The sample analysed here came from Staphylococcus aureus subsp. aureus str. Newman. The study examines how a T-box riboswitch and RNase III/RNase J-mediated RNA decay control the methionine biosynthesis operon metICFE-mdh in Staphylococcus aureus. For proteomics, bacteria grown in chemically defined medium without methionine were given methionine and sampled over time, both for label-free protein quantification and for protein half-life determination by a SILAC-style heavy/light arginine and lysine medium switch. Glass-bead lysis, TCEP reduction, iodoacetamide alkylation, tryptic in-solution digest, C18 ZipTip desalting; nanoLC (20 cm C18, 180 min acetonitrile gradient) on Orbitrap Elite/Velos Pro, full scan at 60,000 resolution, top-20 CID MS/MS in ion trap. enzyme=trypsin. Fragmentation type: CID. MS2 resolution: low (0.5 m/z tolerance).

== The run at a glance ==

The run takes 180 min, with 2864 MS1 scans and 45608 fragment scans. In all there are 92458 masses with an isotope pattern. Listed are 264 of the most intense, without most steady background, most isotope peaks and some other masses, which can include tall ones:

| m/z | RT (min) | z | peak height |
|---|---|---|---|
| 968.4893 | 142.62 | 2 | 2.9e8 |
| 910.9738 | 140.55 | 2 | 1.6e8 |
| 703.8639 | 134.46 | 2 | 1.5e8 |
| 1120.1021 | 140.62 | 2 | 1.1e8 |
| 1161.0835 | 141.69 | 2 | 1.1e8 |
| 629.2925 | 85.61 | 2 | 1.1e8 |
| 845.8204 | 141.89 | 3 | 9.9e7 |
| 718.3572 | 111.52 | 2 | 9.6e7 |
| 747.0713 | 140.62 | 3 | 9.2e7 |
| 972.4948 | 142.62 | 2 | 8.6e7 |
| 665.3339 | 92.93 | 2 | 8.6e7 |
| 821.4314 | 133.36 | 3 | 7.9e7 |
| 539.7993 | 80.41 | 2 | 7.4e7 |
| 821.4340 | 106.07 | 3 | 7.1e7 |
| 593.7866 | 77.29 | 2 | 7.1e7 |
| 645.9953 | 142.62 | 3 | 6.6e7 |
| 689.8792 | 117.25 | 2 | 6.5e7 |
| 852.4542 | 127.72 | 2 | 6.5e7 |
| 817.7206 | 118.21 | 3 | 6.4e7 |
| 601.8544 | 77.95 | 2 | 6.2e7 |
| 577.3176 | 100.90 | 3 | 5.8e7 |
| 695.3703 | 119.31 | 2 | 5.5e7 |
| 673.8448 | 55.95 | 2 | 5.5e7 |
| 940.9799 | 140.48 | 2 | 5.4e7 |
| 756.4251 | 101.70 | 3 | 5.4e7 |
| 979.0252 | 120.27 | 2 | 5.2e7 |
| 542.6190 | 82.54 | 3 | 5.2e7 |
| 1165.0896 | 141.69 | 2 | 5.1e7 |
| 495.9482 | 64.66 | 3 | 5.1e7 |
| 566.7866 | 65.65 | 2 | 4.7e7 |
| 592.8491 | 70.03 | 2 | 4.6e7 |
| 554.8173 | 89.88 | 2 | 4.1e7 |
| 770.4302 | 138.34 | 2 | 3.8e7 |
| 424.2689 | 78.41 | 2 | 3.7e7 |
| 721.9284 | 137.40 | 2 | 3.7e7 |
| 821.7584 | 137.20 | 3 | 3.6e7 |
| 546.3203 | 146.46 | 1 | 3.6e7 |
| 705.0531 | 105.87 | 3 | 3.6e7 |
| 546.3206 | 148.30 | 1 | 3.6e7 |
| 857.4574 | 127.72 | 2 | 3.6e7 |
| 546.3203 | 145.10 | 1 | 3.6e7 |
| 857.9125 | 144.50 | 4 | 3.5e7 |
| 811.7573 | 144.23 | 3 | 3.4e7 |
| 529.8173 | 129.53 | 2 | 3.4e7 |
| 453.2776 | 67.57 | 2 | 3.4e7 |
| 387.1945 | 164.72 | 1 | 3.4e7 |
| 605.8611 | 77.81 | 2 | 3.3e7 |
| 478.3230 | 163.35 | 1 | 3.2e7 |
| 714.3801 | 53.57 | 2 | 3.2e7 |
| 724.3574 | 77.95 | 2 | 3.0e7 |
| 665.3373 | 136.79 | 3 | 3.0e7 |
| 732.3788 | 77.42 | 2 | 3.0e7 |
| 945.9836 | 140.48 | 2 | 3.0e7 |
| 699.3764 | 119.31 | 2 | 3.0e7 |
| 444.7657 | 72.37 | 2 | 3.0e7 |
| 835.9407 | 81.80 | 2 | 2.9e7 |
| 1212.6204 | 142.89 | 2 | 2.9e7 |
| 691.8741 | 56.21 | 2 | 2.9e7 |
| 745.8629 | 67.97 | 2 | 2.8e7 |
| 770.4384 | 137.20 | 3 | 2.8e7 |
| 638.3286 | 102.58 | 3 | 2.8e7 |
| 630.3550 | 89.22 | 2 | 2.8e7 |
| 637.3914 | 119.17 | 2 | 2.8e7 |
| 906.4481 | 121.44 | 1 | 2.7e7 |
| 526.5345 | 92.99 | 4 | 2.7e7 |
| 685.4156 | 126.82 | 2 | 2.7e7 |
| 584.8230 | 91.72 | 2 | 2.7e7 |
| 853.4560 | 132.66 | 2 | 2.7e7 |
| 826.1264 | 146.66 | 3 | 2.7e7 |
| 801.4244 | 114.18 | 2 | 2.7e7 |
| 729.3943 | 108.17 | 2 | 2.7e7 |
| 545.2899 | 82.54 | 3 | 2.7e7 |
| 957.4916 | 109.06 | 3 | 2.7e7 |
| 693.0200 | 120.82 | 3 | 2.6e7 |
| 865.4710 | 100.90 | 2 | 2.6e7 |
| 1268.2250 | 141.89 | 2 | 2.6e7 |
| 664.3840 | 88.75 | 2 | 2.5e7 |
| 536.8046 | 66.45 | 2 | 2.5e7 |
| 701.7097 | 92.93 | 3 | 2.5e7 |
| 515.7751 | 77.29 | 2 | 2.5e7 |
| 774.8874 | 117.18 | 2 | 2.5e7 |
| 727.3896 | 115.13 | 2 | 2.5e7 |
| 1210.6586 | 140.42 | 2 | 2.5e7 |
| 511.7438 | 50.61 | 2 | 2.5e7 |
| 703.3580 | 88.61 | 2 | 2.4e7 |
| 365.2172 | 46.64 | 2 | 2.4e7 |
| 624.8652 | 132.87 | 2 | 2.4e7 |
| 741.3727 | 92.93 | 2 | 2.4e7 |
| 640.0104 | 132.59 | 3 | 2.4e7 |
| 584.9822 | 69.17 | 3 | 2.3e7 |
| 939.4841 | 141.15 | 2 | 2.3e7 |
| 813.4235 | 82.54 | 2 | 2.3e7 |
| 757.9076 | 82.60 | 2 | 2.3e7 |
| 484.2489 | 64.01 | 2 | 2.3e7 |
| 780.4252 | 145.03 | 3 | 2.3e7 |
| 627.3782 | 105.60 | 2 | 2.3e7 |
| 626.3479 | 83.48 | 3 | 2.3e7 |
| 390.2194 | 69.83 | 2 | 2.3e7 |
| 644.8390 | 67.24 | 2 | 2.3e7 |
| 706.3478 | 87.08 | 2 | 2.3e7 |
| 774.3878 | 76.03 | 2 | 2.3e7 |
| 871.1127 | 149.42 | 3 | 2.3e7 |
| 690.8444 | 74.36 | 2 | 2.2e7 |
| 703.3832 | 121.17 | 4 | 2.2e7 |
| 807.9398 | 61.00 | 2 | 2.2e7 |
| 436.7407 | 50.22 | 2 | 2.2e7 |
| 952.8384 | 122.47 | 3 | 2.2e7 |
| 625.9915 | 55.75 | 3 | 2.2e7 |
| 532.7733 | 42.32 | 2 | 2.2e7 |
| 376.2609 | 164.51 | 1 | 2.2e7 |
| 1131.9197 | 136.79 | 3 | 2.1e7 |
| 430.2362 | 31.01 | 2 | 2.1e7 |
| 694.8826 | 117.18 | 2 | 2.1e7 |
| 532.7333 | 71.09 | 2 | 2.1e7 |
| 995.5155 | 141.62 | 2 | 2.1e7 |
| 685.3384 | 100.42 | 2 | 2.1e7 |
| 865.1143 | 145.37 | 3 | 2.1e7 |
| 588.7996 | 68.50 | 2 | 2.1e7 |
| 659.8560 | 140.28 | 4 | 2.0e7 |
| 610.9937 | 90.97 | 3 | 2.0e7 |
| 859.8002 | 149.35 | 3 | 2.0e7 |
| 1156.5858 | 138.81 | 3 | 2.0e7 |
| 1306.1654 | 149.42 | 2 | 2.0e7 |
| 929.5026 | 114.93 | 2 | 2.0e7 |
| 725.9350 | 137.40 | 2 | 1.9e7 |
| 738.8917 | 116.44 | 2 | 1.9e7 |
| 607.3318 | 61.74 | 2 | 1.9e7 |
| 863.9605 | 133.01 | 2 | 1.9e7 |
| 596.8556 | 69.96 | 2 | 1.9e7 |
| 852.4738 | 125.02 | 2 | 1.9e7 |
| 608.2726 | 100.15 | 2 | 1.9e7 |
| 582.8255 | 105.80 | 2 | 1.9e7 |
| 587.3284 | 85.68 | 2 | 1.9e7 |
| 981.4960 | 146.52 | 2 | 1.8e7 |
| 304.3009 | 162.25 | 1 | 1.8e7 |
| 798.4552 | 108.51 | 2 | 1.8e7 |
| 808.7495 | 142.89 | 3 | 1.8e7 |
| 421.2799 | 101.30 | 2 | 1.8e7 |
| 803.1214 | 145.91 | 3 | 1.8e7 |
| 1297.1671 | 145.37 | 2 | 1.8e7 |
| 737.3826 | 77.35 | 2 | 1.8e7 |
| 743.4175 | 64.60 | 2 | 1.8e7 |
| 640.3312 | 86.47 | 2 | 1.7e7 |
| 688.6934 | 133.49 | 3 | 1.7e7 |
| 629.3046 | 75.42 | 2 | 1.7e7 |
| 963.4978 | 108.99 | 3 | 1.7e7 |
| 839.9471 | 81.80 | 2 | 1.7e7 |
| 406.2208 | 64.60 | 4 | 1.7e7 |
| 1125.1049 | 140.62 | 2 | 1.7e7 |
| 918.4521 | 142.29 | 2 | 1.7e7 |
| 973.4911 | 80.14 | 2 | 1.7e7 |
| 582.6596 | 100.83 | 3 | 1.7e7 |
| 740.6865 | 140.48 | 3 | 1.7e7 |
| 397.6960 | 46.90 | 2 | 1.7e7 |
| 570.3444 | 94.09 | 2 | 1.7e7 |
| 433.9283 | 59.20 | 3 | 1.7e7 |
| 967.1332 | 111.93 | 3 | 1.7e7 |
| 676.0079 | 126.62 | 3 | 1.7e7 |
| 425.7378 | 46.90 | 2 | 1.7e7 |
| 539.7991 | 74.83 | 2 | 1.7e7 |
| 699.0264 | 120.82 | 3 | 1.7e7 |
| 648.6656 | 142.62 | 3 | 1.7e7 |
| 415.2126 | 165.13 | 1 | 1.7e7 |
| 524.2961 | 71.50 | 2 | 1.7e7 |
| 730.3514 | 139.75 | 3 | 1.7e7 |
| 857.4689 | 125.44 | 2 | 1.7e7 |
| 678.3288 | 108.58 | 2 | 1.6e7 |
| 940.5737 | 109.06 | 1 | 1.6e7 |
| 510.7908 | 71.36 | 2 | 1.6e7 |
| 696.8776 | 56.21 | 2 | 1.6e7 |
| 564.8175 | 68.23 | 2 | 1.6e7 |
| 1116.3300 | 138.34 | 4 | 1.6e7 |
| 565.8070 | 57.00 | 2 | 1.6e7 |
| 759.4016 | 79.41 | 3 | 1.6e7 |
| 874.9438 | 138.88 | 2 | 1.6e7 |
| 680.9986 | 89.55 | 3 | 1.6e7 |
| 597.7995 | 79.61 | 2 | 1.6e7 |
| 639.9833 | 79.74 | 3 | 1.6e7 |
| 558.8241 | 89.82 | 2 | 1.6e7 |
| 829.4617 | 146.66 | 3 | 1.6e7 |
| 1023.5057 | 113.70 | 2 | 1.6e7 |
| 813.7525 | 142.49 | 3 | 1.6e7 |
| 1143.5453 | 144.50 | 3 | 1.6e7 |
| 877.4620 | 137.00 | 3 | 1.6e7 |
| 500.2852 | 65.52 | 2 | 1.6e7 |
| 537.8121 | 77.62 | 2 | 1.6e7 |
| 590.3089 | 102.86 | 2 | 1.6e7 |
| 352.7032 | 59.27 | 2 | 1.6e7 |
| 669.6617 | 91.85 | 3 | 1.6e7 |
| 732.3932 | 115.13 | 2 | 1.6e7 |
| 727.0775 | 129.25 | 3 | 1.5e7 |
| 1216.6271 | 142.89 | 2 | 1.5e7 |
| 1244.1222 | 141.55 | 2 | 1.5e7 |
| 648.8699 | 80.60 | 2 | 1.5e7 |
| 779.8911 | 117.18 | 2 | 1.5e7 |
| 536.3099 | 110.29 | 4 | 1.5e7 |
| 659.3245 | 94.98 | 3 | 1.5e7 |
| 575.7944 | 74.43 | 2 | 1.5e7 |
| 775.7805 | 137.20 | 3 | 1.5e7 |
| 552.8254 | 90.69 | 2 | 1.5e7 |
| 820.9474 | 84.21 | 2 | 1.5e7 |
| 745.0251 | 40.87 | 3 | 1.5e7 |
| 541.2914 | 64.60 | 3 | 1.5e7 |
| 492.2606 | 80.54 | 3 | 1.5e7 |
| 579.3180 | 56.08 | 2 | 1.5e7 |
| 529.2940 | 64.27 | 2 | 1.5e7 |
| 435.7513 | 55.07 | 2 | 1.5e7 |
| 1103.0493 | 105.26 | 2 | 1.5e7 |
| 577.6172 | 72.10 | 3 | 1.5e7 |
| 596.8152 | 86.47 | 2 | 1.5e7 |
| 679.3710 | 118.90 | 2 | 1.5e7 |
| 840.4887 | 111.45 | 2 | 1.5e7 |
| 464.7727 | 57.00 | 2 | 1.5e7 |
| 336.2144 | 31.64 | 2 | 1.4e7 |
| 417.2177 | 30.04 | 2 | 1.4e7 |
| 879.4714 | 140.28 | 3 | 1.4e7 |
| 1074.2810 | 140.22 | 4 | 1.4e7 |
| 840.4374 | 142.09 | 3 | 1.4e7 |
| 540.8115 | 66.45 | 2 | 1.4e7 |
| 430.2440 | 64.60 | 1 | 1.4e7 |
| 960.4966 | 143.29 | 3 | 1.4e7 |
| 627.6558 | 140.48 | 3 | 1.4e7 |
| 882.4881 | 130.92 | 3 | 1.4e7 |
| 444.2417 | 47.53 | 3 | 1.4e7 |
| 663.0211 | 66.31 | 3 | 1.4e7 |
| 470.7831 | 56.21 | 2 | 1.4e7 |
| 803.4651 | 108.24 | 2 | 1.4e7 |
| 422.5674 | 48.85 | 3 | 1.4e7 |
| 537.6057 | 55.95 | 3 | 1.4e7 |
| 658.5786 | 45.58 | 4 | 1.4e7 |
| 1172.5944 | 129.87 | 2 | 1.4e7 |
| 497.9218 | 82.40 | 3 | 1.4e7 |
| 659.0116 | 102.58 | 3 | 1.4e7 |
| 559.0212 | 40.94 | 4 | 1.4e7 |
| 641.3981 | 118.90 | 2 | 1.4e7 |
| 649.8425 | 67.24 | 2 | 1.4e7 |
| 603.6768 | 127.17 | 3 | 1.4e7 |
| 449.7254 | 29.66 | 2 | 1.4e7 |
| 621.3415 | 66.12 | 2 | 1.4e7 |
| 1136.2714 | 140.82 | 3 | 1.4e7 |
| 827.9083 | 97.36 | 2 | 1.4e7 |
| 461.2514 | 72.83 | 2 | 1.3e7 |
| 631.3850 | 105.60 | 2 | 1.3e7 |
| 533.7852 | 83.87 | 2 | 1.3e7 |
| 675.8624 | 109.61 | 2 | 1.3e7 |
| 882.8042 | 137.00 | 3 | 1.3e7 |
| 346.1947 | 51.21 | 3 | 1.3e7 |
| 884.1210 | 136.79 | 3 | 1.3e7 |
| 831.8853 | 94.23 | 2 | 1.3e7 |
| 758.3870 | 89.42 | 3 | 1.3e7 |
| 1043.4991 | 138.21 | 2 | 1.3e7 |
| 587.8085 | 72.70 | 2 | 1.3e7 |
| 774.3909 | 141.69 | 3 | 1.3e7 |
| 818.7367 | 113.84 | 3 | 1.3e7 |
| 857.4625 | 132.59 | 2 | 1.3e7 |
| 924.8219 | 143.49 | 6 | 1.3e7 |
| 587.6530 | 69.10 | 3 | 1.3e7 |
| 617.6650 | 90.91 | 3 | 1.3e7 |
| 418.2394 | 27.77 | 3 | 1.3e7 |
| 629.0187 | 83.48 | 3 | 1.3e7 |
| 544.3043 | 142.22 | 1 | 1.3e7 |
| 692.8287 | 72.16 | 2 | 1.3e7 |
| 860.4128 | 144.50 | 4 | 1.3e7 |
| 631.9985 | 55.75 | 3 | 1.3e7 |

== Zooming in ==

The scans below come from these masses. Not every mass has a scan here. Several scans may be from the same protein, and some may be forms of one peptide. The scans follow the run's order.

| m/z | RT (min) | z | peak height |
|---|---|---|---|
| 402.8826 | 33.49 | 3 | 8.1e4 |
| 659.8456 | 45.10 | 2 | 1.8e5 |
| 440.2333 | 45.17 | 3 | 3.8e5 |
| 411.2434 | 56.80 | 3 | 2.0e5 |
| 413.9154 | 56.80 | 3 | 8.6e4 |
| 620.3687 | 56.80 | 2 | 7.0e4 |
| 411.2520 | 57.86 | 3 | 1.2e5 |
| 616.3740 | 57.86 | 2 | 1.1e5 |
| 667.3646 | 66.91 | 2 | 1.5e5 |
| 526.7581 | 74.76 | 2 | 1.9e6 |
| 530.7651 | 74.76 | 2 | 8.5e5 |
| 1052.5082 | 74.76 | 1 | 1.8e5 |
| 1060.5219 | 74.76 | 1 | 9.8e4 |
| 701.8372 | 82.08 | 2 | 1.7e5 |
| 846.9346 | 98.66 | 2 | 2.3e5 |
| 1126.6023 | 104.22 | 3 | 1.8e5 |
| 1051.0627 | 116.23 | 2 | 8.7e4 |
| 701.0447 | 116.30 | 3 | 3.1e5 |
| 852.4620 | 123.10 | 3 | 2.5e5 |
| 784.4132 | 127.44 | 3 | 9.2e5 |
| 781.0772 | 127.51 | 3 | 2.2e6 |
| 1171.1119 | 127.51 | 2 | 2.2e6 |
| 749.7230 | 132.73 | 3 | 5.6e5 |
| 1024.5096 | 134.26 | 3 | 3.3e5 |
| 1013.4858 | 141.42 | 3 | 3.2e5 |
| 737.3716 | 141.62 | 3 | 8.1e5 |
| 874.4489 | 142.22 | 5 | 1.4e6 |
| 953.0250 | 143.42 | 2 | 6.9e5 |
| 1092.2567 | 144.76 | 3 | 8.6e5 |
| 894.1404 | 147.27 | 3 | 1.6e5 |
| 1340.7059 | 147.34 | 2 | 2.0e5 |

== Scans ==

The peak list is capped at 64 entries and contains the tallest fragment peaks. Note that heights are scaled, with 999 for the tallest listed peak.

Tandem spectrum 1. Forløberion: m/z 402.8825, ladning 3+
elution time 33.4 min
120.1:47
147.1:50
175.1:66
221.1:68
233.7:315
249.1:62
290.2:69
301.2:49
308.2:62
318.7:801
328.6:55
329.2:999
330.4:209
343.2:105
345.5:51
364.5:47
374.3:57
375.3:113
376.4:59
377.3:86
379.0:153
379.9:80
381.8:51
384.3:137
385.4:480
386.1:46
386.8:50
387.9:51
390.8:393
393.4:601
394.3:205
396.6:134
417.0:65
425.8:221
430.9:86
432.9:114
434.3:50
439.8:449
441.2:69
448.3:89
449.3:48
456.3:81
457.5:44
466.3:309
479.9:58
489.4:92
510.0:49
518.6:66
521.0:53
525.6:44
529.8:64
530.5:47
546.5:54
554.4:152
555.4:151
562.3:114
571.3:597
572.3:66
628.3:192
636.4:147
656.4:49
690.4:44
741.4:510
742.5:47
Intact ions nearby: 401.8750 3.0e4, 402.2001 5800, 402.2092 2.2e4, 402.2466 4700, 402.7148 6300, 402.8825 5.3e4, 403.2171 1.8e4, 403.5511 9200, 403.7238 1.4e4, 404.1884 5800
Top hit: RADIDGLHPGR - 99%
Protein: Phenylalanine--tRNA ligase beta subunit (pheT, P67040)
Matched peaks:
175.1  y(1)+
233.7  y(4)++
290.2  y(5)++
318.7  y(6)++
329.2  y(3)+
343.2  b(3)+
430.9  b(8)-H2O++
432.9  y(8)++
439.8  b(8)++
448.3  y(4)-H2O+
456.3  b(4)+
466.3  y(4)+
562.3  y(5)-NH3+
571.3  b(5)+
572.3  b(5)+ iso1
628.3  b(6)+
636.4  y(6)+
741.4  b(7)+
742.5  b(7)+ iso1

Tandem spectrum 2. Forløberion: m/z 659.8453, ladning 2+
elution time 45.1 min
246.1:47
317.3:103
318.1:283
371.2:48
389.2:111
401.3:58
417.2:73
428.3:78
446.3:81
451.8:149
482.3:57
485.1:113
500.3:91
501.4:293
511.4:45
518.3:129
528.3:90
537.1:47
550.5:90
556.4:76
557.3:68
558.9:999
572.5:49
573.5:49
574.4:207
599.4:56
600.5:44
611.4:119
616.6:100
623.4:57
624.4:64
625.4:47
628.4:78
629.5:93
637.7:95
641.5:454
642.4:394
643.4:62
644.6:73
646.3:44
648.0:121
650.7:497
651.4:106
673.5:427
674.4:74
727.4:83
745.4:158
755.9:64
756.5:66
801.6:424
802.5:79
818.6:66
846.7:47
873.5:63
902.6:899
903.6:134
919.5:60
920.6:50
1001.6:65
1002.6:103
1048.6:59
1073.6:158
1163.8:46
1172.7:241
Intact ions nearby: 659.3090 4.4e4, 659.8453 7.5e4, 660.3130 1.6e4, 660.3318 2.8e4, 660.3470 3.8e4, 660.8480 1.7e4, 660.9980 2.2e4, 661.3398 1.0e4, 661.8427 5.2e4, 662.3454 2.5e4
Top hit: SDDVTKVQEAVK - 99%
Protein: Phosphate acetyltransferase (pta, P65862)
Matched peaks:
246.1  y(2)+
317.3  y(3)+
318.1  b(3)+
389.2  a(4)+
401.3  y(7)++
417.2  b(4)+
428.3  y(4)-H2O+
446.3  y(4)+
451.8  y(8)++
500.3  b(5)-H2O+
501.4  y(9)++
518.3  b(5)+
556.4  y(5)-H2O+
558.9  y(10)++
574.4  y(5)+
616.6  y(11)++
628.4  b(6)-H2O+
646.3  b(6)+
650.7  precursor-H2O++
673.5  y(6)+
674.4  y(6)+ iso1
727.4  b(7)-H2O+
745.4  b(7)+
801.6  y(7)+
802.5  y(7)+ iso1
873.5  b(8)+
902.6  y(8)+
903.6  y(8)+ iso1
1001.6  y(9)+
1002.6  b(9)+
1073.6  b(10)+
1172.7  b(11)+

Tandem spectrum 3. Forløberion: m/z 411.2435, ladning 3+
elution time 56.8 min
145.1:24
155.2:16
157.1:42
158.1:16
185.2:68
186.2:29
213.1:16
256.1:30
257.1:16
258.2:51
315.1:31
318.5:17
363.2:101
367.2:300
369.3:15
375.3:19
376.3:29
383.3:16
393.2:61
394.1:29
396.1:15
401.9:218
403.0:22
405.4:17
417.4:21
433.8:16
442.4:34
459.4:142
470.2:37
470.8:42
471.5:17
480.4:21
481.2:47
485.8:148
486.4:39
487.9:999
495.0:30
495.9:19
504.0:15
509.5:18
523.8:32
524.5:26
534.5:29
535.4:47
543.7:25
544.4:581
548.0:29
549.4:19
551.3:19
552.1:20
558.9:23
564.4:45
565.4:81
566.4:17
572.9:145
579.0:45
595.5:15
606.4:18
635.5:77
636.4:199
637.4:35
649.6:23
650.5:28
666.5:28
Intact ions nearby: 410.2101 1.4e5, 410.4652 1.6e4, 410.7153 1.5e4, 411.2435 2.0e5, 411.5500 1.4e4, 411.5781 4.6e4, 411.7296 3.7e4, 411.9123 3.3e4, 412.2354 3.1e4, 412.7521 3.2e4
Top hit: SGIGPVIHNPIK - 99%
Protein: Uroporphyrinogen decarboxylase (hemE, A6QI15)
Matched peaks:
145.1  b(2)+
258.2  b(3)+
315.1  b(4)+
363.2  y(10)+++
459.4  y(8)++
487.9  y(9)++
544.4  y(10)++
572.9  y(11)++

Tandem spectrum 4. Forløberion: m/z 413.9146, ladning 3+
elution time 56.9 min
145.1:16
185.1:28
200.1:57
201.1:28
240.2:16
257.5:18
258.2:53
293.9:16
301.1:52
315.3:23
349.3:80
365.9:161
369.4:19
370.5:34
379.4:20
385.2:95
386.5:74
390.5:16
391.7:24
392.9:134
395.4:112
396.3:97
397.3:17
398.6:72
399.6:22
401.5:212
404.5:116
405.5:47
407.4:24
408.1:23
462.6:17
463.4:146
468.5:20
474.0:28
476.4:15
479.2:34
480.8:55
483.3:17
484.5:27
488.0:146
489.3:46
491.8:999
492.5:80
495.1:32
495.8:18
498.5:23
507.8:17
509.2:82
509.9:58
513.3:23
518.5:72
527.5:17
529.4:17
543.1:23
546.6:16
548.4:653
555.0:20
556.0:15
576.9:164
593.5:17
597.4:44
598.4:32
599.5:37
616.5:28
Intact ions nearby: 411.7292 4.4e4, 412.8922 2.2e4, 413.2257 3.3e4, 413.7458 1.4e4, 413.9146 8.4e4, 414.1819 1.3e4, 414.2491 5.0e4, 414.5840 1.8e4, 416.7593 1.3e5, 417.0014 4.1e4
Against scan 3, this peptide measures about 8.01 Da heavier. Recurring here: that scan's b(3)+ and b(4)+. Moved by the same mass, divided by the ion's charge: scan 3's y(8)++ to 463.4, y(9)++ to 491.8, y(10)++ to 548.4, y(11)++ to 576.9.
Top hit: SGIGPVIHNPIK(+8.01) - 99%
Protein: Uroporphyrinogen decarboxylase (hemE, A6QI15)
Matched peaks:
258.2  b(3)+
315.3  b(4)+
385.2  y(11)+++
463.4  y(8)++
479.2  y(4)+
491.8  y(9)++
548.4  y(10)++
576.9  y(11)++
616.5  y(5)+

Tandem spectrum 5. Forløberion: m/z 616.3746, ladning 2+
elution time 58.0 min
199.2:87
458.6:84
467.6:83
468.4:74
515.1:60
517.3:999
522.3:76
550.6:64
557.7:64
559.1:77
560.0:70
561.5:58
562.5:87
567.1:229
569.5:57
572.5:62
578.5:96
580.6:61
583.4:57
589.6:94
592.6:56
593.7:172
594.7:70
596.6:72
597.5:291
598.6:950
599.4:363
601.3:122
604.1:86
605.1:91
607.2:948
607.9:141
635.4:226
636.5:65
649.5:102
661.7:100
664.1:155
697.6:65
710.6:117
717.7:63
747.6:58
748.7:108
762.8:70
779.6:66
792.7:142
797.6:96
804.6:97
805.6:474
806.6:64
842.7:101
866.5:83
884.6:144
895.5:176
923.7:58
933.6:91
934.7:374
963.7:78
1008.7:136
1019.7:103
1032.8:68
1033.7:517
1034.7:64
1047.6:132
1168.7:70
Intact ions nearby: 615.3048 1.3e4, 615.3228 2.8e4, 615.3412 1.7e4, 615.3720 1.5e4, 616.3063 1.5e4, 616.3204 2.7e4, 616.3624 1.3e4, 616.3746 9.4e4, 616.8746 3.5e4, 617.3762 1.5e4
Top hit: VVVEGVNIMK(+8.01)K(+8.01) - 99%
Protein: Large ribosomal subunit protein uL24 (rplX, A6QJ81)
Matched peaks:
199.2  b(2)+
517.3  y(9)++
567.1  y(10)++
583.4  b(6)+
607.2  precursor-H2O++
649.5  y(5)+
697.6  b(7)+
805.6  y(7)+
806.6  y(7)+ iso1
923.7  b(9)-H2O+
934.7  y(8)+
1033.7  y(9)+
1034.7  y(9)+ iso1

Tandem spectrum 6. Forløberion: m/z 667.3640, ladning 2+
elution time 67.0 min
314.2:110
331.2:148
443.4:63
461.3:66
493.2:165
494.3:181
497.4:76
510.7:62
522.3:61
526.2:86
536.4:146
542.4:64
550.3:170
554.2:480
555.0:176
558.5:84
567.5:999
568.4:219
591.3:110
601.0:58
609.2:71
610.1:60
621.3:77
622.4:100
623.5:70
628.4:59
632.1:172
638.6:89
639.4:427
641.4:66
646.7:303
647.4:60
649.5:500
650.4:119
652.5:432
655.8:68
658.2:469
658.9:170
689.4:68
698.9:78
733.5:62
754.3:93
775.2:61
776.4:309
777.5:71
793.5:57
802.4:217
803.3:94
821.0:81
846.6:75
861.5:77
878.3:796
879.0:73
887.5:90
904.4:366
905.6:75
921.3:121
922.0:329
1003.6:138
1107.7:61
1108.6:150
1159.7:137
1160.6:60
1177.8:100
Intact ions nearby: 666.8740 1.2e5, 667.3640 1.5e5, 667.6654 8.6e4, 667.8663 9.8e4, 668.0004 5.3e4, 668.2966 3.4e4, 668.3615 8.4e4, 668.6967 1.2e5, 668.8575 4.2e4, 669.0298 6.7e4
Top hit: AELVQSFVERR - 99%
Protein: Phosphate acetyltransferase (pta, P65862)
Matched peaks:
314.2  b(3)+
331.2  y(2)+
443.4  y(3)-NH3+
461.3  y(7)++
542.4  y(4)-NH3+
558.5  y(9)-H2O++
567.5  y(9)++
628.4  b(6)+
632.1  y(10)++
658.2  precursor-H2O++
689.4  y(5)-NH3+
793.5  y(6)+
846.6  a(8)+
1003.6  b(9)+
1159.7  b(10)+
1160.6  b(10)+ iso1

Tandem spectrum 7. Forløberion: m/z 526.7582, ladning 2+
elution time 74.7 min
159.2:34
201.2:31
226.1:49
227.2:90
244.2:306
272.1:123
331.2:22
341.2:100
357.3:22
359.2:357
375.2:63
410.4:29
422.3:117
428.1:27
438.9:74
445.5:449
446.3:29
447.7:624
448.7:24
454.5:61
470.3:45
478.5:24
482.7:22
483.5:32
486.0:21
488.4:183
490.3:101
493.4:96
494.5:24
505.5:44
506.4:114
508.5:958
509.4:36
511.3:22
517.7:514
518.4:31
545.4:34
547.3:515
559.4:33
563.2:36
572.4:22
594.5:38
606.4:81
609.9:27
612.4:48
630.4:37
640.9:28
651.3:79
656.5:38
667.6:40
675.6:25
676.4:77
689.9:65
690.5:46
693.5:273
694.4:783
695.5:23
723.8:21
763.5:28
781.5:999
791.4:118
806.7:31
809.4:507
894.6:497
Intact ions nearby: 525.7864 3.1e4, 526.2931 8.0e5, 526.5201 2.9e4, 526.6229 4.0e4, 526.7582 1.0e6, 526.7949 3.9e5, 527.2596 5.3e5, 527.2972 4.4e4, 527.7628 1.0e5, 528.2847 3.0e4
Top hit: SALSFGMDPK - 99%
Protein: Phosphate acetyltransferase (pta, P65862)
Matched peaks:
159.2  b(2)+
226.1  y(2)-H2O+
227.2  y(2)-NH3+
244.2  y(2)+ or a(3)+
272.1  b(3)+
331.2  a(4)+
341.2  b(4)-H2O+ or y(3)-H2O+
359.2  y(3)+ or b(4)+
447.7  y(8)++
488.4  b(5)-H2O+
490.3  y(4)+
506.4  b(5)+
517.7  precursor-H2O++
545.4  b(6)-H2O+
547.3  y(5)+
563.2  b(6)+
694.4  y(6)+
695.5  y(6)+ iso1
781.5  y(7)+
791.4  b(8)-H2O+
809.4  b(8)+
894.6  y(8)+

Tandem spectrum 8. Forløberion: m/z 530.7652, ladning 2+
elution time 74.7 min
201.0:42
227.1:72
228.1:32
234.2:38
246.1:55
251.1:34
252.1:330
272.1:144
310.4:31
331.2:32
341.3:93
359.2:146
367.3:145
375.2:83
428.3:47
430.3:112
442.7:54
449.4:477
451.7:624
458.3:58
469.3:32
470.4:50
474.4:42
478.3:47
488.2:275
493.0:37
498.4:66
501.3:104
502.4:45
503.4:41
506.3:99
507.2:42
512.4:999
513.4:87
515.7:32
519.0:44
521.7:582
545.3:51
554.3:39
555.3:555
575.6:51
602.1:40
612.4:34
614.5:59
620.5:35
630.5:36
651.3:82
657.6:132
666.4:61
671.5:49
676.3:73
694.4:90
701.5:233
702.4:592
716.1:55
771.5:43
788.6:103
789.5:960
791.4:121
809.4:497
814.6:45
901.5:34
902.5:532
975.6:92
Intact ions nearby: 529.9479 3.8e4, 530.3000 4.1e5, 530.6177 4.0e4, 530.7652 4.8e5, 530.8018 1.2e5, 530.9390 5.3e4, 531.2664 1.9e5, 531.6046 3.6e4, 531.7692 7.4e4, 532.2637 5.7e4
Relative to scan 7, the neutral mass is about 8.01 Da heavier. The peaks in common include scan 7's b(3)+, b(5)+ and b(8)+. Shifted by that mass: scan 7's y(4)+ to 498.4, y(5)+ to 555.3, y(6)+ to 702.4, y(7)+ to 789.5, y(8)+ to 902.5.
Top hit: SALSFGMDPK(+8.01) - 99%
Protein: Phosphate acetyltransferase (pta, P65862)
Matched peaks:
234.2  y(2)-H2O+
252.1  y(2)+
272.1  b(3)+
331.2  a(4)+
341.3  b(4)-H2O+
359.2  b(4)+
367.3  y(3)+
451.7  y(8)++
488.2  b(5)-H2O+
498.4  y(4)+
506.3  b(5)+
507.2  b(5)+ iso1
521.7  precursor-H2O++
545.3  b(6)-H2O+
555.3  y(5)+
666.4  a(7)+
676.3  b(7)-H2O+
694.4  b(7)+
702.4  y(6)+
771.5  y(7)-H2O+
789.5  y(7)+
791.4  b(8)-H2O+
809.4  b(8)+
902.5  y(8)+

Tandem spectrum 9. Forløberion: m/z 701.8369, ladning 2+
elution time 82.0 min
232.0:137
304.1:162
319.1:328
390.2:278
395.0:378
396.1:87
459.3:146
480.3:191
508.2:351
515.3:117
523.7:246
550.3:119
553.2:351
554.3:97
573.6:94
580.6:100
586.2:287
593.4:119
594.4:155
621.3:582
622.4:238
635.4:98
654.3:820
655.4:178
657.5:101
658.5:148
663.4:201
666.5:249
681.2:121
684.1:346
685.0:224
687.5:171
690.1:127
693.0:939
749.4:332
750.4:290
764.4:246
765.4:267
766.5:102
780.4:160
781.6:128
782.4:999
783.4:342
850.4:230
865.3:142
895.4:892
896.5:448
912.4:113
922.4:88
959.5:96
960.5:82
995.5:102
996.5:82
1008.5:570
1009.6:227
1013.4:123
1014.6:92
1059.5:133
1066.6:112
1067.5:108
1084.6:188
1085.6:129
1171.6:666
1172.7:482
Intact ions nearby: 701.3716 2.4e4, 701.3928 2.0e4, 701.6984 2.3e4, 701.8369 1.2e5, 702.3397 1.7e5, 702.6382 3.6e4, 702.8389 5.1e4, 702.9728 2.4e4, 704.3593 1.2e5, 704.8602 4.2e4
Top hit: AC(+57.02)YLLQTYAN(+0.98)GK - 95%
Protein: Phenylalanine--tRNA ligase beta subunit (pheT, P67040)
Matched peaks:
232.0  b(2)+
319.1  y(3)+
390.2  y(4)+
395.0  b(3)+
396.1  b(3)+ iso1
480.3  a(4)+
508.2  b(4)+
553.2  y(5)+
554.3  y(5)+ iso1
621.3  b(5)+
622.4  b(5)+ iso1
654.3  y(6)+
655.4  y(6)+ iso1
666.5  y(11)++
693.0  precursor-H2O++
749.4  b(6)+
764.4  y(7)-H2O+
782.4  y(7)+
783.4  y(7)+ iso1
850.4  b(7)+
895.4  y(8)+
896.5  y(8)+ iso1
995.5  b(8)-H2O+
996.5  b(8)-H2O+ iso1
1008.5  y(9)+
1009.6  y(9)+ iso1
1013.4  b(8)+
1014.6  b(8)+ iso1
1084.6  b(9)+
1085.6  b(9)+ iso1
1171.6  y(10)+
1172.7  y(10)+ iso1

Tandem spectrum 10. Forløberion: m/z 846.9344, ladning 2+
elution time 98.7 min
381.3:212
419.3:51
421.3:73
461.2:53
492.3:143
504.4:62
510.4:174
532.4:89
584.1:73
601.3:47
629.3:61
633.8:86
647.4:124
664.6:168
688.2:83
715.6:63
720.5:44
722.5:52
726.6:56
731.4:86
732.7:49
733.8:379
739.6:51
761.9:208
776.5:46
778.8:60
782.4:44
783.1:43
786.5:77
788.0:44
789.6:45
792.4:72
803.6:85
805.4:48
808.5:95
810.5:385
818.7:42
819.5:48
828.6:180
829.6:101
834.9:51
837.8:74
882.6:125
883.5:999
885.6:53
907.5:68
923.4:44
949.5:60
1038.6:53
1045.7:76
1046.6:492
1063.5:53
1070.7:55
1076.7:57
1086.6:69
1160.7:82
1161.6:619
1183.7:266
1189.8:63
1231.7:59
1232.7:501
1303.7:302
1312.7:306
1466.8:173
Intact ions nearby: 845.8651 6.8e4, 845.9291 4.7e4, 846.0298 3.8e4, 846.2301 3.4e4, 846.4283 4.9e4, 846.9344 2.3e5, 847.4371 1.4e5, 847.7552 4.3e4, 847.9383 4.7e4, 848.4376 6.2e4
Top hit: ILYAADYPYIEPEK(+8.01) - 99%
Protein: Amidohydrolase family protein (NWMN_2479, A0A0H3KJ04)
Matched peaks:
381.3  y(3)+
461.2  b(4)+
492.3  y(4)-H2O+
504.4  a(5)+
510.4  y(4)+
532.4  b(5)+
647.4  b(6)+
733.8  y(12)++
786.5  y(6)+
792.4  b(7)-H2O+
810.5  b(7)+
883.5  y(7)+
907.5  b(8)+
1046.6  y(8)+
1070.7  b(9)+
1161.6  y(9)+
1183.7  b(10)+
1232.7  y(10)+
1303.7  y(11)+
1312.7  b(11)+
1466.8  y(12)+

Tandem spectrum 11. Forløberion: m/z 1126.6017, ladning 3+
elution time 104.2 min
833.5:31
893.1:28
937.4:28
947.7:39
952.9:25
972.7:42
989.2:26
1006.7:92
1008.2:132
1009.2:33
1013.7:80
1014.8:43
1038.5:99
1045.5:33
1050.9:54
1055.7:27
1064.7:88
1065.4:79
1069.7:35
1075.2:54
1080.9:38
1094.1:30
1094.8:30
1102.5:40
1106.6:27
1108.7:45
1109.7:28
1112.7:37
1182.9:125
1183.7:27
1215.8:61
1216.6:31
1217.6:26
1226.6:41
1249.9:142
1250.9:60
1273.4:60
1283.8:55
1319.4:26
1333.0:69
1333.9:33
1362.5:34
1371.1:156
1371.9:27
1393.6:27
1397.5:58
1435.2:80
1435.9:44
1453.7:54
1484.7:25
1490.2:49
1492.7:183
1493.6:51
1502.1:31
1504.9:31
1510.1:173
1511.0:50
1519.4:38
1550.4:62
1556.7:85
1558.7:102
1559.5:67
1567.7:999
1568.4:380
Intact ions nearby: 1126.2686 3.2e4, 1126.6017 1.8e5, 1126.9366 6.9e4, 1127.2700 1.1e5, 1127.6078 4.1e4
Top hit: HQKPTQLN(+0.98)PEGGILETEAAIHVSNVQLLDPK - 45%; or HQKPTQLNPEGGILETEAAIHVSNVQLLDPK selected as M+1 - 35%; or none of these - 20%
Either deamidation, or the instrument picked a heavier isotope.
Protein: Large ribosomal subunit protein uL24 (rplX, A6QJ81), if the peptide is right
Matched peaks (first sequence):
833.5  b(7)+
989.2  y(18)++
1013.7  y(9)+
1014.8  y(9)+ iso1
1038.5  y(29)+++
1112.7  y(10)+
1182.9  b(22)++
1215.8  y(23)++
1249.9  y(11)+
1250.9  y(11)+ iso1
1435.2  y(27)-H2O++
1492.7  y(28)++
1504.9  y(14)+
1510.1  b(28)++
1556.7  y(29)++
1558.7  b(29)-H2O++
1567.7  b(29)++

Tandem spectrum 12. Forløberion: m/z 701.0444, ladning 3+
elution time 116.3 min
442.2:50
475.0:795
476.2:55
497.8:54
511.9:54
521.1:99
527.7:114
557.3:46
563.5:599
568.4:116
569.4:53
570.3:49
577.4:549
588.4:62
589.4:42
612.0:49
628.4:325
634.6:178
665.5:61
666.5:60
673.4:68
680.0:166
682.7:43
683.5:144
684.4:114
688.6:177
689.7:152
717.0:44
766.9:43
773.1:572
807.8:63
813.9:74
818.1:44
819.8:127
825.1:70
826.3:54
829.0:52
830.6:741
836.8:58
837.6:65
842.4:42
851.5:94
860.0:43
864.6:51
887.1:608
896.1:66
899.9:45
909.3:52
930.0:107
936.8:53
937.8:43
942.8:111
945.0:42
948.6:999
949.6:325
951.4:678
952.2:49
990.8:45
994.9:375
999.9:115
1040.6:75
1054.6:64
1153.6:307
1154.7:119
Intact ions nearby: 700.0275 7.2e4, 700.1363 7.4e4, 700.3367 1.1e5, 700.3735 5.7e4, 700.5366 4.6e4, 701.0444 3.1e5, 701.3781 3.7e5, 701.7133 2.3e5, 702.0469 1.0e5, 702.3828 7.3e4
Top hit: LSQIDPERDVPYVLDTIK - 99%
Protein: Uroporphyrinogen decarboxylase (hemE, A6QI15)
Matched peaks:
442.2  b(4)+
475.0  y(8)++
476.2  y(4)+
527.7  b(9)++
557.3  b(5)+
568.4  b(10)-H2O++
577.4  b(10)++
634.6  y(16)+++
688.6  y(6)+
773.1  y(13)++
830.6  y(14)++
851.5  y(7)+
887.1  y(15)++
948.6  y(8)+
949.6  y(8)+ iso1
951.4  y(16)++
994.9  y(17)++
1054.6  b(9)+
1153.6  b(10)+
1154.7  b(10)+ iso1

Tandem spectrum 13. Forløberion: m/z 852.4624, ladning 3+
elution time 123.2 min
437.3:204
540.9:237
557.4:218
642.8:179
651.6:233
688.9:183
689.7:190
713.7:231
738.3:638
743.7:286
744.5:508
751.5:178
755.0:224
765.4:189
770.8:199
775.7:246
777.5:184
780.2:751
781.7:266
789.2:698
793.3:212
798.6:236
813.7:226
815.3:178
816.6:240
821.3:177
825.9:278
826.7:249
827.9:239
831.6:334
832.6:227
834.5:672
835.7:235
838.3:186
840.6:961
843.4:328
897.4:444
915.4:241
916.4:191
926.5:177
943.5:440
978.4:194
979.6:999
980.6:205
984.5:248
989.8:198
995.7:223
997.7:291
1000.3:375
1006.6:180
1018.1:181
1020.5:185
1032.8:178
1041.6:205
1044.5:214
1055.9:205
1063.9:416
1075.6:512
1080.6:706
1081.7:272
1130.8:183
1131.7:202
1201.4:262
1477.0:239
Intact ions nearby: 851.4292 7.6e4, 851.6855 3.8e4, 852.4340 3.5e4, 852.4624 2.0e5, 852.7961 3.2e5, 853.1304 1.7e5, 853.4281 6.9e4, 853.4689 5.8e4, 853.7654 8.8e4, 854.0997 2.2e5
Top hit: VLTAATQLQATDYVTPIVLGDETK(+8.01) - 90%
Protein: Phosphate acetyltransferase (pta, P65862)
Matched peaks:
557.4  y(5)+ or b(6)+
688.9  b(13)++
738.3  b(14)++
751.5  y(7)-H2O+
780.2  y(14)++
789.2  b(15)++
798.6  b(8)+
926.5  b(9)+
943.5  b(18)++
979.6  y(9)+
980.6  y(9)+ iso1
997.7  b(10)+
1000.3  y(18)++ or b(19)++
1080.6  y(10)+
1081.7  y(10)+ iso1
1201.4  b(23)++

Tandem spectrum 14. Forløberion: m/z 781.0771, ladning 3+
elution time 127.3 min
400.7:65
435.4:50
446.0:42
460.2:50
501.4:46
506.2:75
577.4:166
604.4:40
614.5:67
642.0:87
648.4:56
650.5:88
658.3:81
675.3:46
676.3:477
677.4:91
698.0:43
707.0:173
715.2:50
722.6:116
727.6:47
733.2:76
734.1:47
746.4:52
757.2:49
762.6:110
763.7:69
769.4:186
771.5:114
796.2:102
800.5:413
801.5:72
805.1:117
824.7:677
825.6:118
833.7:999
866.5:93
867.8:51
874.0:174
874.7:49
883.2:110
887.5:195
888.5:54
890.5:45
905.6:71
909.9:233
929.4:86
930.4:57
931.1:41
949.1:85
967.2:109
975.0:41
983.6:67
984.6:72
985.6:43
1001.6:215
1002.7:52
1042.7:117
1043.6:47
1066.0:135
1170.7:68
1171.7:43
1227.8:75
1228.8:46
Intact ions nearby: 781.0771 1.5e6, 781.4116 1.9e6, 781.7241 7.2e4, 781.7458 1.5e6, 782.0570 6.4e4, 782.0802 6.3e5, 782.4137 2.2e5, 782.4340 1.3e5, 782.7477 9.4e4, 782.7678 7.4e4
Top hit: LGGYDAVGPVLQGLNSPVNDLSR - 99%
Protein: Phosphate acetyltransferase (pta, P65862)
Matched peaks:
501.4  y(9)++
506.2  b(5)+
604.4  y(5)+
614.5  b(13)++
648.4  a(7)+
650.5  y(12)++
658.3  b(7)-H2O+
676.3  b(7)+
677.4  b(7)+ iso1
707.0  y(13)++
762.6  b(16)-H2O++
771.5  b(16)++
796.2  y(15)-H2O++
800.5  y(7)+
801.5  y(7)+ iso1
805.1  y(15)++
824.7  y(16)-H2O++
833.7  y(16)++
874.0  y(17)-H2O++
883.2  y(17)++
887.5  y(8)+
888.5  y(8)+ iso1
967.2  y(19)-H2O++
983.6  y(9)-H2O+
1001.6  y(9)+
1002.7  y(9)+ iso1
1042.7  b(11)+
1043.6  b(11)+ iso1
1170.7  b(12)+
1227.8  b(13)+
1228.8  b(13)+ iso1

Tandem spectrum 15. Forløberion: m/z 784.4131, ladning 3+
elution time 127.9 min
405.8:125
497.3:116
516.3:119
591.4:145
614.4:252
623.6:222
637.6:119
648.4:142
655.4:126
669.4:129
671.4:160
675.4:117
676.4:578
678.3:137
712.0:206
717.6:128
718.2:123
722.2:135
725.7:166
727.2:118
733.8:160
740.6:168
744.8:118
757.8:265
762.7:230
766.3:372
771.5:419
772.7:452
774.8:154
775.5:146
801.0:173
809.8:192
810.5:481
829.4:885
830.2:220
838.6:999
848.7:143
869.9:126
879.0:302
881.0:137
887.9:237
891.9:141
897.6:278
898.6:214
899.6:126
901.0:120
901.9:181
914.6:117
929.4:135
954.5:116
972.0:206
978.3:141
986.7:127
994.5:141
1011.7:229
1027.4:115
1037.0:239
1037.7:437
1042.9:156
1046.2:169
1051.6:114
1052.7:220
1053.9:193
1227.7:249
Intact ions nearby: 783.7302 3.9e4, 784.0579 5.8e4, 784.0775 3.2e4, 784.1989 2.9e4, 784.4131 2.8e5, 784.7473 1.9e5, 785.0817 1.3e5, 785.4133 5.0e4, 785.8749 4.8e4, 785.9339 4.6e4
Compared with scan 14, the neutral mass is about 10.01 Da heavier. The peaks in common include scan 14's b(7)+, b(13)+ and b(16)++. Shifted by that mass, divided by the ion's charge: scan 14's y(5)+ to 614.4, y(7)+ to 810.5, y(8)+ to 897.6, y(9)+ to 1011.7, y(12)++ to 655.4.
Top hit: LGGYDAVGPVLQGLNSPVNDLSR(+10.01) - 99%
Protein: Phosphate acetyltransferase (pta, P65862)
Matched peaks:
405.8  y(7)++
591.4  y(11)++
614.4  y(5)+
648.4  a(7)+
655.4  y(12)++
676.4  b(7)+
712.0  y(13)++
771.5  b(16)++
810.5  y(7)+
838.6  y(16)++
879.0  y(17)-H2O++
897.6  y(8)+
994.5  y(9)-NH3+
1011.7  y(9)+
1227.7  b(13)+

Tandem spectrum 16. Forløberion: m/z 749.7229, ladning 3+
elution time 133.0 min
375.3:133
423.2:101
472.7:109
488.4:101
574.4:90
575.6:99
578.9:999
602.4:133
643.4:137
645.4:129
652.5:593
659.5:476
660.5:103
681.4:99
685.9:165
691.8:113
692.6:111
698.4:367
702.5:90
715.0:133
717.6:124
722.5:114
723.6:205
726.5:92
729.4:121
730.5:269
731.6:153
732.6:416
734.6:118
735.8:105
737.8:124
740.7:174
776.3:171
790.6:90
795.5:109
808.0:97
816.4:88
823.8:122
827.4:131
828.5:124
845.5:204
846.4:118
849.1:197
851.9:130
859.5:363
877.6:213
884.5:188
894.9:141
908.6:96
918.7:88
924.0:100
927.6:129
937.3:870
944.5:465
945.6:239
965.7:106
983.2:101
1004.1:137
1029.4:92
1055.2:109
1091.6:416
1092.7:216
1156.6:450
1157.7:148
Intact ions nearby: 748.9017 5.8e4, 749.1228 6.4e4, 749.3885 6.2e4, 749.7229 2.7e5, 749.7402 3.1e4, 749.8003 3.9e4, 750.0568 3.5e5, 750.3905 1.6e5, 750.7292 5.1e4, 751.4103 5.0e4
Top hit: LQGDANVFVFPSLEAGNIGYK(+8.01) - 80%; or IQGDANVFVFPSLEAGNIGYK(+8.01) - 15%
I/L variants: identical fragment masses.
Protein: Phosphate acetyltransferase (pta, P65862)
Matched peaks (first sequence):
375.3  y(3)+
488.4  y(4)+
578.9  y(11)++
602.4  y(5)+
652.5  y(12)++
659.5  y(6)+
660.5  y(6)+ iso1
681.4  b(7)-NH3+
698.4  b(7)+
730.5  y(7)+
731.6  y(7)+ iso1
827.4  b(8)-H2O+
845.5  b(8)+
846.4  b(8)+ iso1
859.5  y(8)+
937.3  b(18)++
944.5  b(9)+
945.6  b(9)+ iso1
965.7  b(19)++
1091.6  b(10)+
1092.7  b(10)+ iso1
1156.6  y(11)+
1157.7  y(11)+ iso1

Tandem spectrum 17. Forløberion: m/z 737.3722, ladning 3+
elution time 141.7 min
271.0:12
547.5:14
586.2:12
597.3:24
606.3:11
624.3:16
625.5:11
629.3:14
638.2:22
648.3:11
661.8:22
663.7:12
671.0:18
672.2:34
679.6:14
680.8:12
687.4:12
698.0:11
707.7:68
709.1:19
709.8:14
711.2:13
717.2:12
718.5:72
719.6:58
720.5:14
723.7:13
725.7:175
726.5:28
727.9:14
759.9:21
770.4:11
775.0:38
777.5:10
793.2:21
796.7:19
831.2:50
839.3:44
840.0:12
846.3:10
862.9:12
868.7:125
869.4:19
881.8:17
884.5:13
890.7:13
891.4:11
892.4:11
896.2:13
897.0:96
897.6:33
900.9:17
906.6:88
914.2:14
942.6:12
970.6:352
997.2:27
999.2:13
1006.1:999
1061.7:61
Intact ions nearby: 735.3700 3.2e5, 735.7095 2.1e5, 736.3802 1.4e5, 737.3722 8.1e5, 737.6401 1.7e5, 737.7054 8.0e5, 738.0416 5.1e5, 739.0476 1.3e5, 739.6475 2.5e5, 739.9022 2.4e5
Top hit: AQAFDEILEGMTNAIQHSVK(+8.01) - 90%
Protein: Uncharacterized protein (NWMN_1905, A0A0H3K9J7)
Matched peaks:
597.3  y(11)++
839.3  y(15)++
897.0  y(16)++
970.6  y(17)++
1006.1  y(18)++

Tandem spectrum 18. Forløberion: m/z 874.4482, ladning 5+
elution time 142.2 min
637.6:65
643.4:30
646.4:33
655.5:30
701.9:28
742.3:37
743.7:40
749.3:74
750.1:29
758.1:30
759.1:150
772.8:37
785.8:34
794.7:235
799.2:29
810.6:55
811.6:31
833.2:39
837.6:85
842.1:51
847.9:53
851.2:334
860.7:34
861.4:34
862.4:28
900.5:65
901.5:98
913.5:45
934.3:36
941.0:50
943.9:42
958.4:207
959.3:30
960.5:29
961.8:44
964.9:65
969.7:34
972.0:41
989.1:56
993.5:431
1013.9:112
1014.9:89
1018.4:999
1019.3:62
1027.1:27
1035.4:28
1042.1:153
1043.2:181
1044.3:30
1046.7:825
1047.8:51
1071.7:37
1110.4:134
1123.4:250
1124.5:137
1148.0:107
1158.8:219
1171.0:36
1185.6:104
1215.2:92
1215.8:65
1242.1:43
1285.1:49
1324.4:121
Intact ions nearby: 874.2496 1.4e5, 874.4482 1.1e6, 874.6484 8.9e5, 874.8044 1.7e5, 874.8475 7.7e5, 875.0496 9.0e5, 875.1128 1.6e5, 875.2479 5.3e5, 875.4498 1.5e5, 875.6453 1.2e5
Top hit: GQIVDETALIDALDNKEILAC(+57.02)GLDVLANEPIDHTHPLMGR selected as M+1 - 90%
Protein: D-isomer specific 2-hydroxyacid dehydrogenase (NWMN_0801, A0A0H3KBQ5)
Matched peaks:
759.1  y(13)++
794.7  y(14)++
851.2  y(15)++
958.4  y(17)++
1043.2  y(19)++
1123.4  y(20)++
1148.0  y(31)+++
1158.8  y(21)++
1185.6  y(32)+++
1215.2  y(22)++
1324.4  y(36)+++

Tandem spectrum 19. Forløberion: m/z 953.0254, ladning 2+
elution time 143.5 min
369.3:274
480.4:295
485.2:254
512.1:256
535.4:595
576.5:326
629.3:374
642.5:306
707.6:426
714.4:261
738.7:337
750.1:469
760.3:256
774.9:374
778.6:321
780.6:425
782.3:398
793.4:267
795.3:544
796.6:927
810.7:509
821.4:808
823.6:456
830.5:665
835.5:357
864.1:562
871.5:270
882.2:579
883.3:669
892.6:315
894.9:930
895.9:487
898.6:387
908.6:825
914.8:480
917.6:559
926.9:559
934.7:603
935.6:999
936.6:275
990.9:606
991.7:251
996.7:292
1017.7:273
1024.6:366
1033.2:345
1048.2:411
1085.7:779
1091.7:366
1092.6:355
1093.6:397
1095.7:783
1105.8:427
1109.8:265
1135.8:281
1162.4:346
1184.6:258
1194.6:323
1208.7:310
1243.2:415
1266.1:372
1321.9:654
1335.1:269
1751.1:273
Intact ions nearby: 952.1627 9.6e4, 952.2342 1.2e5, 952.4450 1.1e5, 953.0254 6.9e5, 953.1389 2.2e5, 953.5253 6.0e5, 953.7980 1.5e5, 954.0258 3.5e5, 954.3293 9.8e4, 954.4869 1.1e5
Top hit: EQVLNLLAEVAENDIVK(+8.01) - 99%
Protein: D-alanyl carrier protein (dltC, A6QFE5)
Matched peaks:
793.4  b(7)-NH3+
796.6  y(7)+
810.7  b(7)+
1024.6  y(9)+
1095.7  y(10)+
1109.8  b(10)+
1208.7  y(11)+
1321.9  y(12)+
1751.1  b(16)+

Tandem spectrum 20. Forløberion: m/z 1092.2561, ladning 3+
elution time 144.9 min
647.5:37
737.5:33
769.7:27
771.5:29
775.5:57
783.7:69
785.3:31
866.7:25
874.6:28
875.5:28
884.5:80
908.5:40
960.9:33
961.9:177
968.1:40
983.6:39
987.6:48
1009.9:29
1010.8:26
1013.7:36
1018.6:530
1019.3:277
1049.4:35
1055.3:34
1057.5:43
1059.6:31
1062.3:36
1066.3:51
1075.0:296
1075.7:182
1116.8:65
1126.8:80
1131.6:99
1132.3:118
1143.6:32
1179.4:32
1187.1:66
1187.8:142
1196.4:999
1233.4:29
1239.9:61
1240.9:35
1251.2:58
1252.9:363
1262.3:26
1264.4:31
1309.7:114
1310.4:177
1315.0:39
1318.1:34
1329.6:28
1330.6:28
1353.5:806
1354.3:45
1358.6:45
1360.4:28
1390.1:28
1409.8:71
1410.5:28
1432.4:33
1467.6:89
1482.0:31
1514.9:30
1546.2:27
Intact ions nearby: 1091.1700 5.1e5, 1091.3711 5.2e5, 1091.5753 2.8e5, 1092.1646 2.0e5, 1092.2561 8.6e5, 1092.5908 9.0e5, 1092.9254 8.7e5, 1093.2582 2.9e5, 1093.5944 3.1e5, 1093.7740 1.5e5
Top hit: LDLDISNIELINPATSELK(+8.01)AELVQSFVER(+10.01) - 99%
Protein: Phosphate acetyltransferase (pta, P65862)
Matched peaks:
647.5  y(5)+
771.5  b(7)+
775.5  y(6)+
866.7  b(8)-H2O+
874.6  y(7)+
884.5  b(8)+
961.9  y(17)++
987.6  y(8)+
1013.7  b(9)+
1018.6  y(18)++
1075.0  y(19)++
1116.8  y(9)+
1126.8  b(10)+
1131.6  y(20)++
1187.8  y(10)+
1196.4  y(21)++
1239.9  b(11)+
1240.9  b(11)+ iso1
1252.9  y(22)++
1309.7  y(23)++
1315.0  b(24)++
1353.5  y(24)++
1358.6  b(25)++
1409.8  y(25)++
1467.6  y(26)++

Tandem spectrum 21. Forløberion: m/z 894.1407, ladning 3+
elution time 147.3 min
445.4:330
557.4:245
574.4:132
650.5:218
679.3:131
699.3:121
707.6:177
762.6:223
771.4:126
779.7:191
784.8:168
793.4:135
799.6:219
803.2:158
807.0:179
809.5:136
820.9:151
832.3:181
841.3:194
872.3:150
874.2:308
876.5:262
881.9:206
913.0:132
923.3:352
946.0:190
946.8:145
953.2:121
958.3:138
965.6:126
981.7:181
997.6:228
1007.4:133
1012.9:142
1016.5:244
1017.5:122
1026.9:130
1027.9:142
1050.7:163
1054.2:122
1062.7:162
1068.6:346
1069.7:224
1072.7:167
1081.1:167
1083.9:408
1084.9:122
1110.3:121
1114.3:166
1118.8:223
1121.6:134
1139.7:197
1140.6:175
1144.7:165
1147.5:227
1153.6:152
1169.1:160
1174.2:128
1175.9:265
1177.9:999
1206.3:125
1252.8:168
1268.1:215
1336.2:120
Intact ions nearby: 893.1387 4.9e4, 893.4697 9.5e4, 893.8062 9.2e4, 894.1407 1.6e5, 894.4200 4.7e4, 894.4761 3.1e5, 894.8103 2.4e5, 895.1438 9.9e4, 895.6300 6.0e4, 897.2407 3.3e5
Top hit: LNVPLIGFTGAPFTLASYMIEGGPSK - 90%
Protein: Uroporphyrinogen decarboxylase (hemE, A6QI15)
Matched peaks:
445.4  y(5)+
557.4  y(6)-NH3+
574.4  y(6)+
650.5  b(6)+
707.6  b(7)+
799.6  y(15)++
807.0  b(16)++
923.3  b(18)-H2O++
981.7  y(9)+
997.6  b(19)++
1054.2  b(20)++
1068.6  y(10)+
1069.7  y(10)+ iso1
1072.7  y(21)++
1083.9  b(11)+
1084.9  b(11)+ iso1
1118.8  b(21)++
1139.7  y(11)+
1140.6  y(11)+ iso1
1147.5  b(22)++
1175.9  b(23)++
1177.9  y(23)++
1252.8  y(12)+
1268.1  b(25)++

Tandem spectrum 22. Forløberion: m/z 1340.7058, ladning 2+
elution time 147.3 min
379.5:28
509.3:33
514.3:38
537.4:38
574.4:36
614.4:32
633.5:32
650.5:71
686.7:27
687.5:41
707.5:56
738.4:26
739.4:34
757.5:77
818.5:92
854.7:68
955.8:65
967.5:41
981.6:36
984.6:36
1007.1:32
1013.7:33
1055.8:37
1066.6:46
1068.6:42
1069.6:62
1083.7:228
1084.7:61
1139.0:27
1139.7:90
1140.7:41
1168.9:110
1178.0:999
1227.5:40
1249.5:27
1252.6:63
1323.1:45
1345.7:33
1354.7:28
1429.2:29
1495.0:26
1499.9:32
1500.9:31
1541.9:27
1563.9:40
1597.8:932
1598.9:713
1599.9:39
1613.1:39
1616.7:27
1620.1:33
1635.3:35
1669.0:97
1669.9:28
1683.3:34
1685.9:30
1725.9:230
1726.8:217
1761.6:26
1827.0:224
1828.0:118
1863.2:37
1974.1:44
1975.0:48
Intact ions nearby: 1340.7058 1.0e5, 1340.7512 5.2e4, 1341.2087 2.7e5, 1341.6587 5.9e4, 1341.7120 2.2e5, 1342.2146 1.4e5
The same neutral mass as scan 21, in a different charge state and at about the same time. Shared peaks include scan 21's b(7)+, b(11)+, y(6)+, y(9)+, y(10)+, y(11)+, y(12)+ and y(23)++.
Top hit: LNVPLIGFTGAPFTLASYMIEGGPSK - 99%
Protein: Uroporphyrinogen decarboxylase (hemE, A6QI15)
Matched peaks:
509.3  a(5)+
537.4  b(5)+
574.4  y(6)+
633.5  b(6)-NH3+
650.5  b(6)+
687.5  y(7)+
707.5  b(7)+
818.5  y(8)+
981.6  y(9)+
984.6  a(10)+
1007.1  y(20)-H2O++
1055.8  a(11)+
1066.6  b(11)-NH3+
1068.6  y(10)+
1083.7  b(11)+
1084.7  b(11)+ iso1
1139.7  y(11)+
1140.7  y(11)+ iso1
1168.9  y(23)-H2O++
1178.0  y(23)++
1227.5  y(24)++
1252.6  y(12)+
1541.9  b(15)+
1597.8  y(15)+
1598.9  y(15)+ iso1
1613.1  b(16)+
1669.0  y(16)+
1669.9  y(16)+ iso1
1725.9  y(17)+
1726.8  y(17)+ iso1
1827.0  y(18)+
1828.0  y(18)+ iso1
1863.2  b(18)+
1974.1  y(19)+
1975.0  y(19)+ iso1

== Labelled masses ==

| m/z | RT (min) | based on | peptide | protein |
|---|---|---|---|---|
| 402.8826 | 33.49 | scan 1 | RADIDGLHPGR | pheT |
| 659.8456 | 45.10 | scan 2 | SDDVTKVQEAVK | pta |
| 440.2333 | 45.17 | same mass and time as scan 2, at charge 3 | SDDVTKVQEAVK | pta |
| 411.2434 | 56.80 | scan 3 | SGIGPVIHNPIK | hemE |
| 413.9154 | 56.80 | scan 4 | SGIGPVIHNPIK(+8.01) | hemE |
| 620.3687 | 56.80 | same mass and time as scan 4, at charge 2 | SGIGPVIHNPIK(+8.01) | hemE |
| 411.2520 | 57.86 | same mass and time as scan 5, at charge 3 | VVVEGVNIMK(+8.01)K(+8.01) | rplX |
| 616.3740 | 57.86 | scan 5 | VVVEGVNIMK(+8.01)K(+8.01) | rplX |
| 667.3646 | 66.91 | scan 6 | AELVQSFVERR | pta |
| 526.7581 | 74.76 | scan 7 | SALSFGMDPK | pta |
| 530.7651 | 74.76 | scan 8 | SALSFGMDPK(+8.01) | pta |
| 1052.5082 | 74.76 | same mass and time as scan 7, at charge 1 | SALSFGMDPK | pta |
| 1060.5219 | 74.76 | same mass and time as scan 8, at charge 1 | SALSFGMDPK(+8.01) | pta |
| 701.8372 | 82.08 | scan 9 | AC(+57.02)YLLQTYAN(+0.98)GK | pheT |
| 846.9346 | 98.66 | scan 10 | ILYAADYPYIEPEK(+8.01) | Amidohydrolase family protein (A0A0H3KJ04) |
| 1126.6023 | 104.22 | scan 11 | HQKPTQLN(+0.98)PEGGILETEAAIHVSNVQLLDPK (only a guess) | rplX, if the peptide is right |
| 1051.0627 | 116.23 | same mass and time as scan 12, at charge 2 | LSQIDPERDVPYVLDTIK | hemE |
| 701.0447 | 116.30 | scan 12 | LSQIDPERDVPYVLDTIK | hemE |
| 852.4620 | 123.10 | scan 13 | VLTAATQLQATDYVTPIVLGDETK(+8.01) | pta |
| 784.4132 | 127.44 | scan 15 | LGGYDAVGPVLQGLNSPVNDLSR(+10.01) | pta |
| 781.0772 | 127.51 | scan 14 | LGGYDAVGPVLQGLNSPVNDLSR | pta |
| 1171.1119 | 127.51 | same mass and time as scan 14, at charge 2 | LGGYDAVGPVLQGLNSPVNDLSR | pta |
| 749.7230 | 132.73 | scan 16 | LQGDANVFVFPSLEAGNIGYK(+8.01) (I or L uncertain) | pta |
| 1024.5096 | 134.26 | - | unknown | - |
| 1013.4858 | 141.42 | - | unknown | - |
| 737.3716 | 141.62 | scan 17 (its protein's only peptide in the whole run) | AQAFDEILEGMTNAIQHSVK(+8.01) | Uncharacterized protein (A0A0H3K9J7) (rests on one peptide) |
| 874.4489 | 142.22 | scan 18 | GQIVDETALIDALDNKEILAC(+57.02)GLDVLANEPIDHTHPLMGR selected as M+1 | D-isomer specific 2-hydroxyacid dehydrogenase (A0A0H3KBQ5) |
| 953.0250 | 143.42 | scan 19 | EQVLNLLAEVAENDIVK(+8.01) | dltC |
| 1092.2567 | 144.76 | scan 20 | LDLDISNIELINPATSELK(+8.01)AELVQSFVER(+10.01) | pta |
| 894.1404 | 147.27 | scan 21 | LNVPLIGFTGAPFTLASYMIEGGPSK | hemE |
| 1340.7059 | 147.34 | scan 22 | LNVPLIGFTGAPFTLASYMIEGGPSK | hemE |

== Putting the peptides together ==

- Scans 1 and 9: 2 peptides of Phenylalanine--tRNA ligase beta subunit (pheT, P67040). These scans cover residues 384-395 and 644-654 of its 800 residues.
- Scans 2, 6, 7, 8, 13, 14, 15, 16 and 20: 7 peptides of Phosphate acetyltransferase (pta, P65862). These scans cover residues 29-52, 60-89, 188-197, 211-222, 261-281 and 286-308 of its 328 residues.
- Scans 3, 4, 12, 21 and 22: 3 peptides of Uroporphyrinogen decarboxylase (hemE, A6QI15). These scans cover residues 92-103, 111-128 and 135-160 of its 345 residues.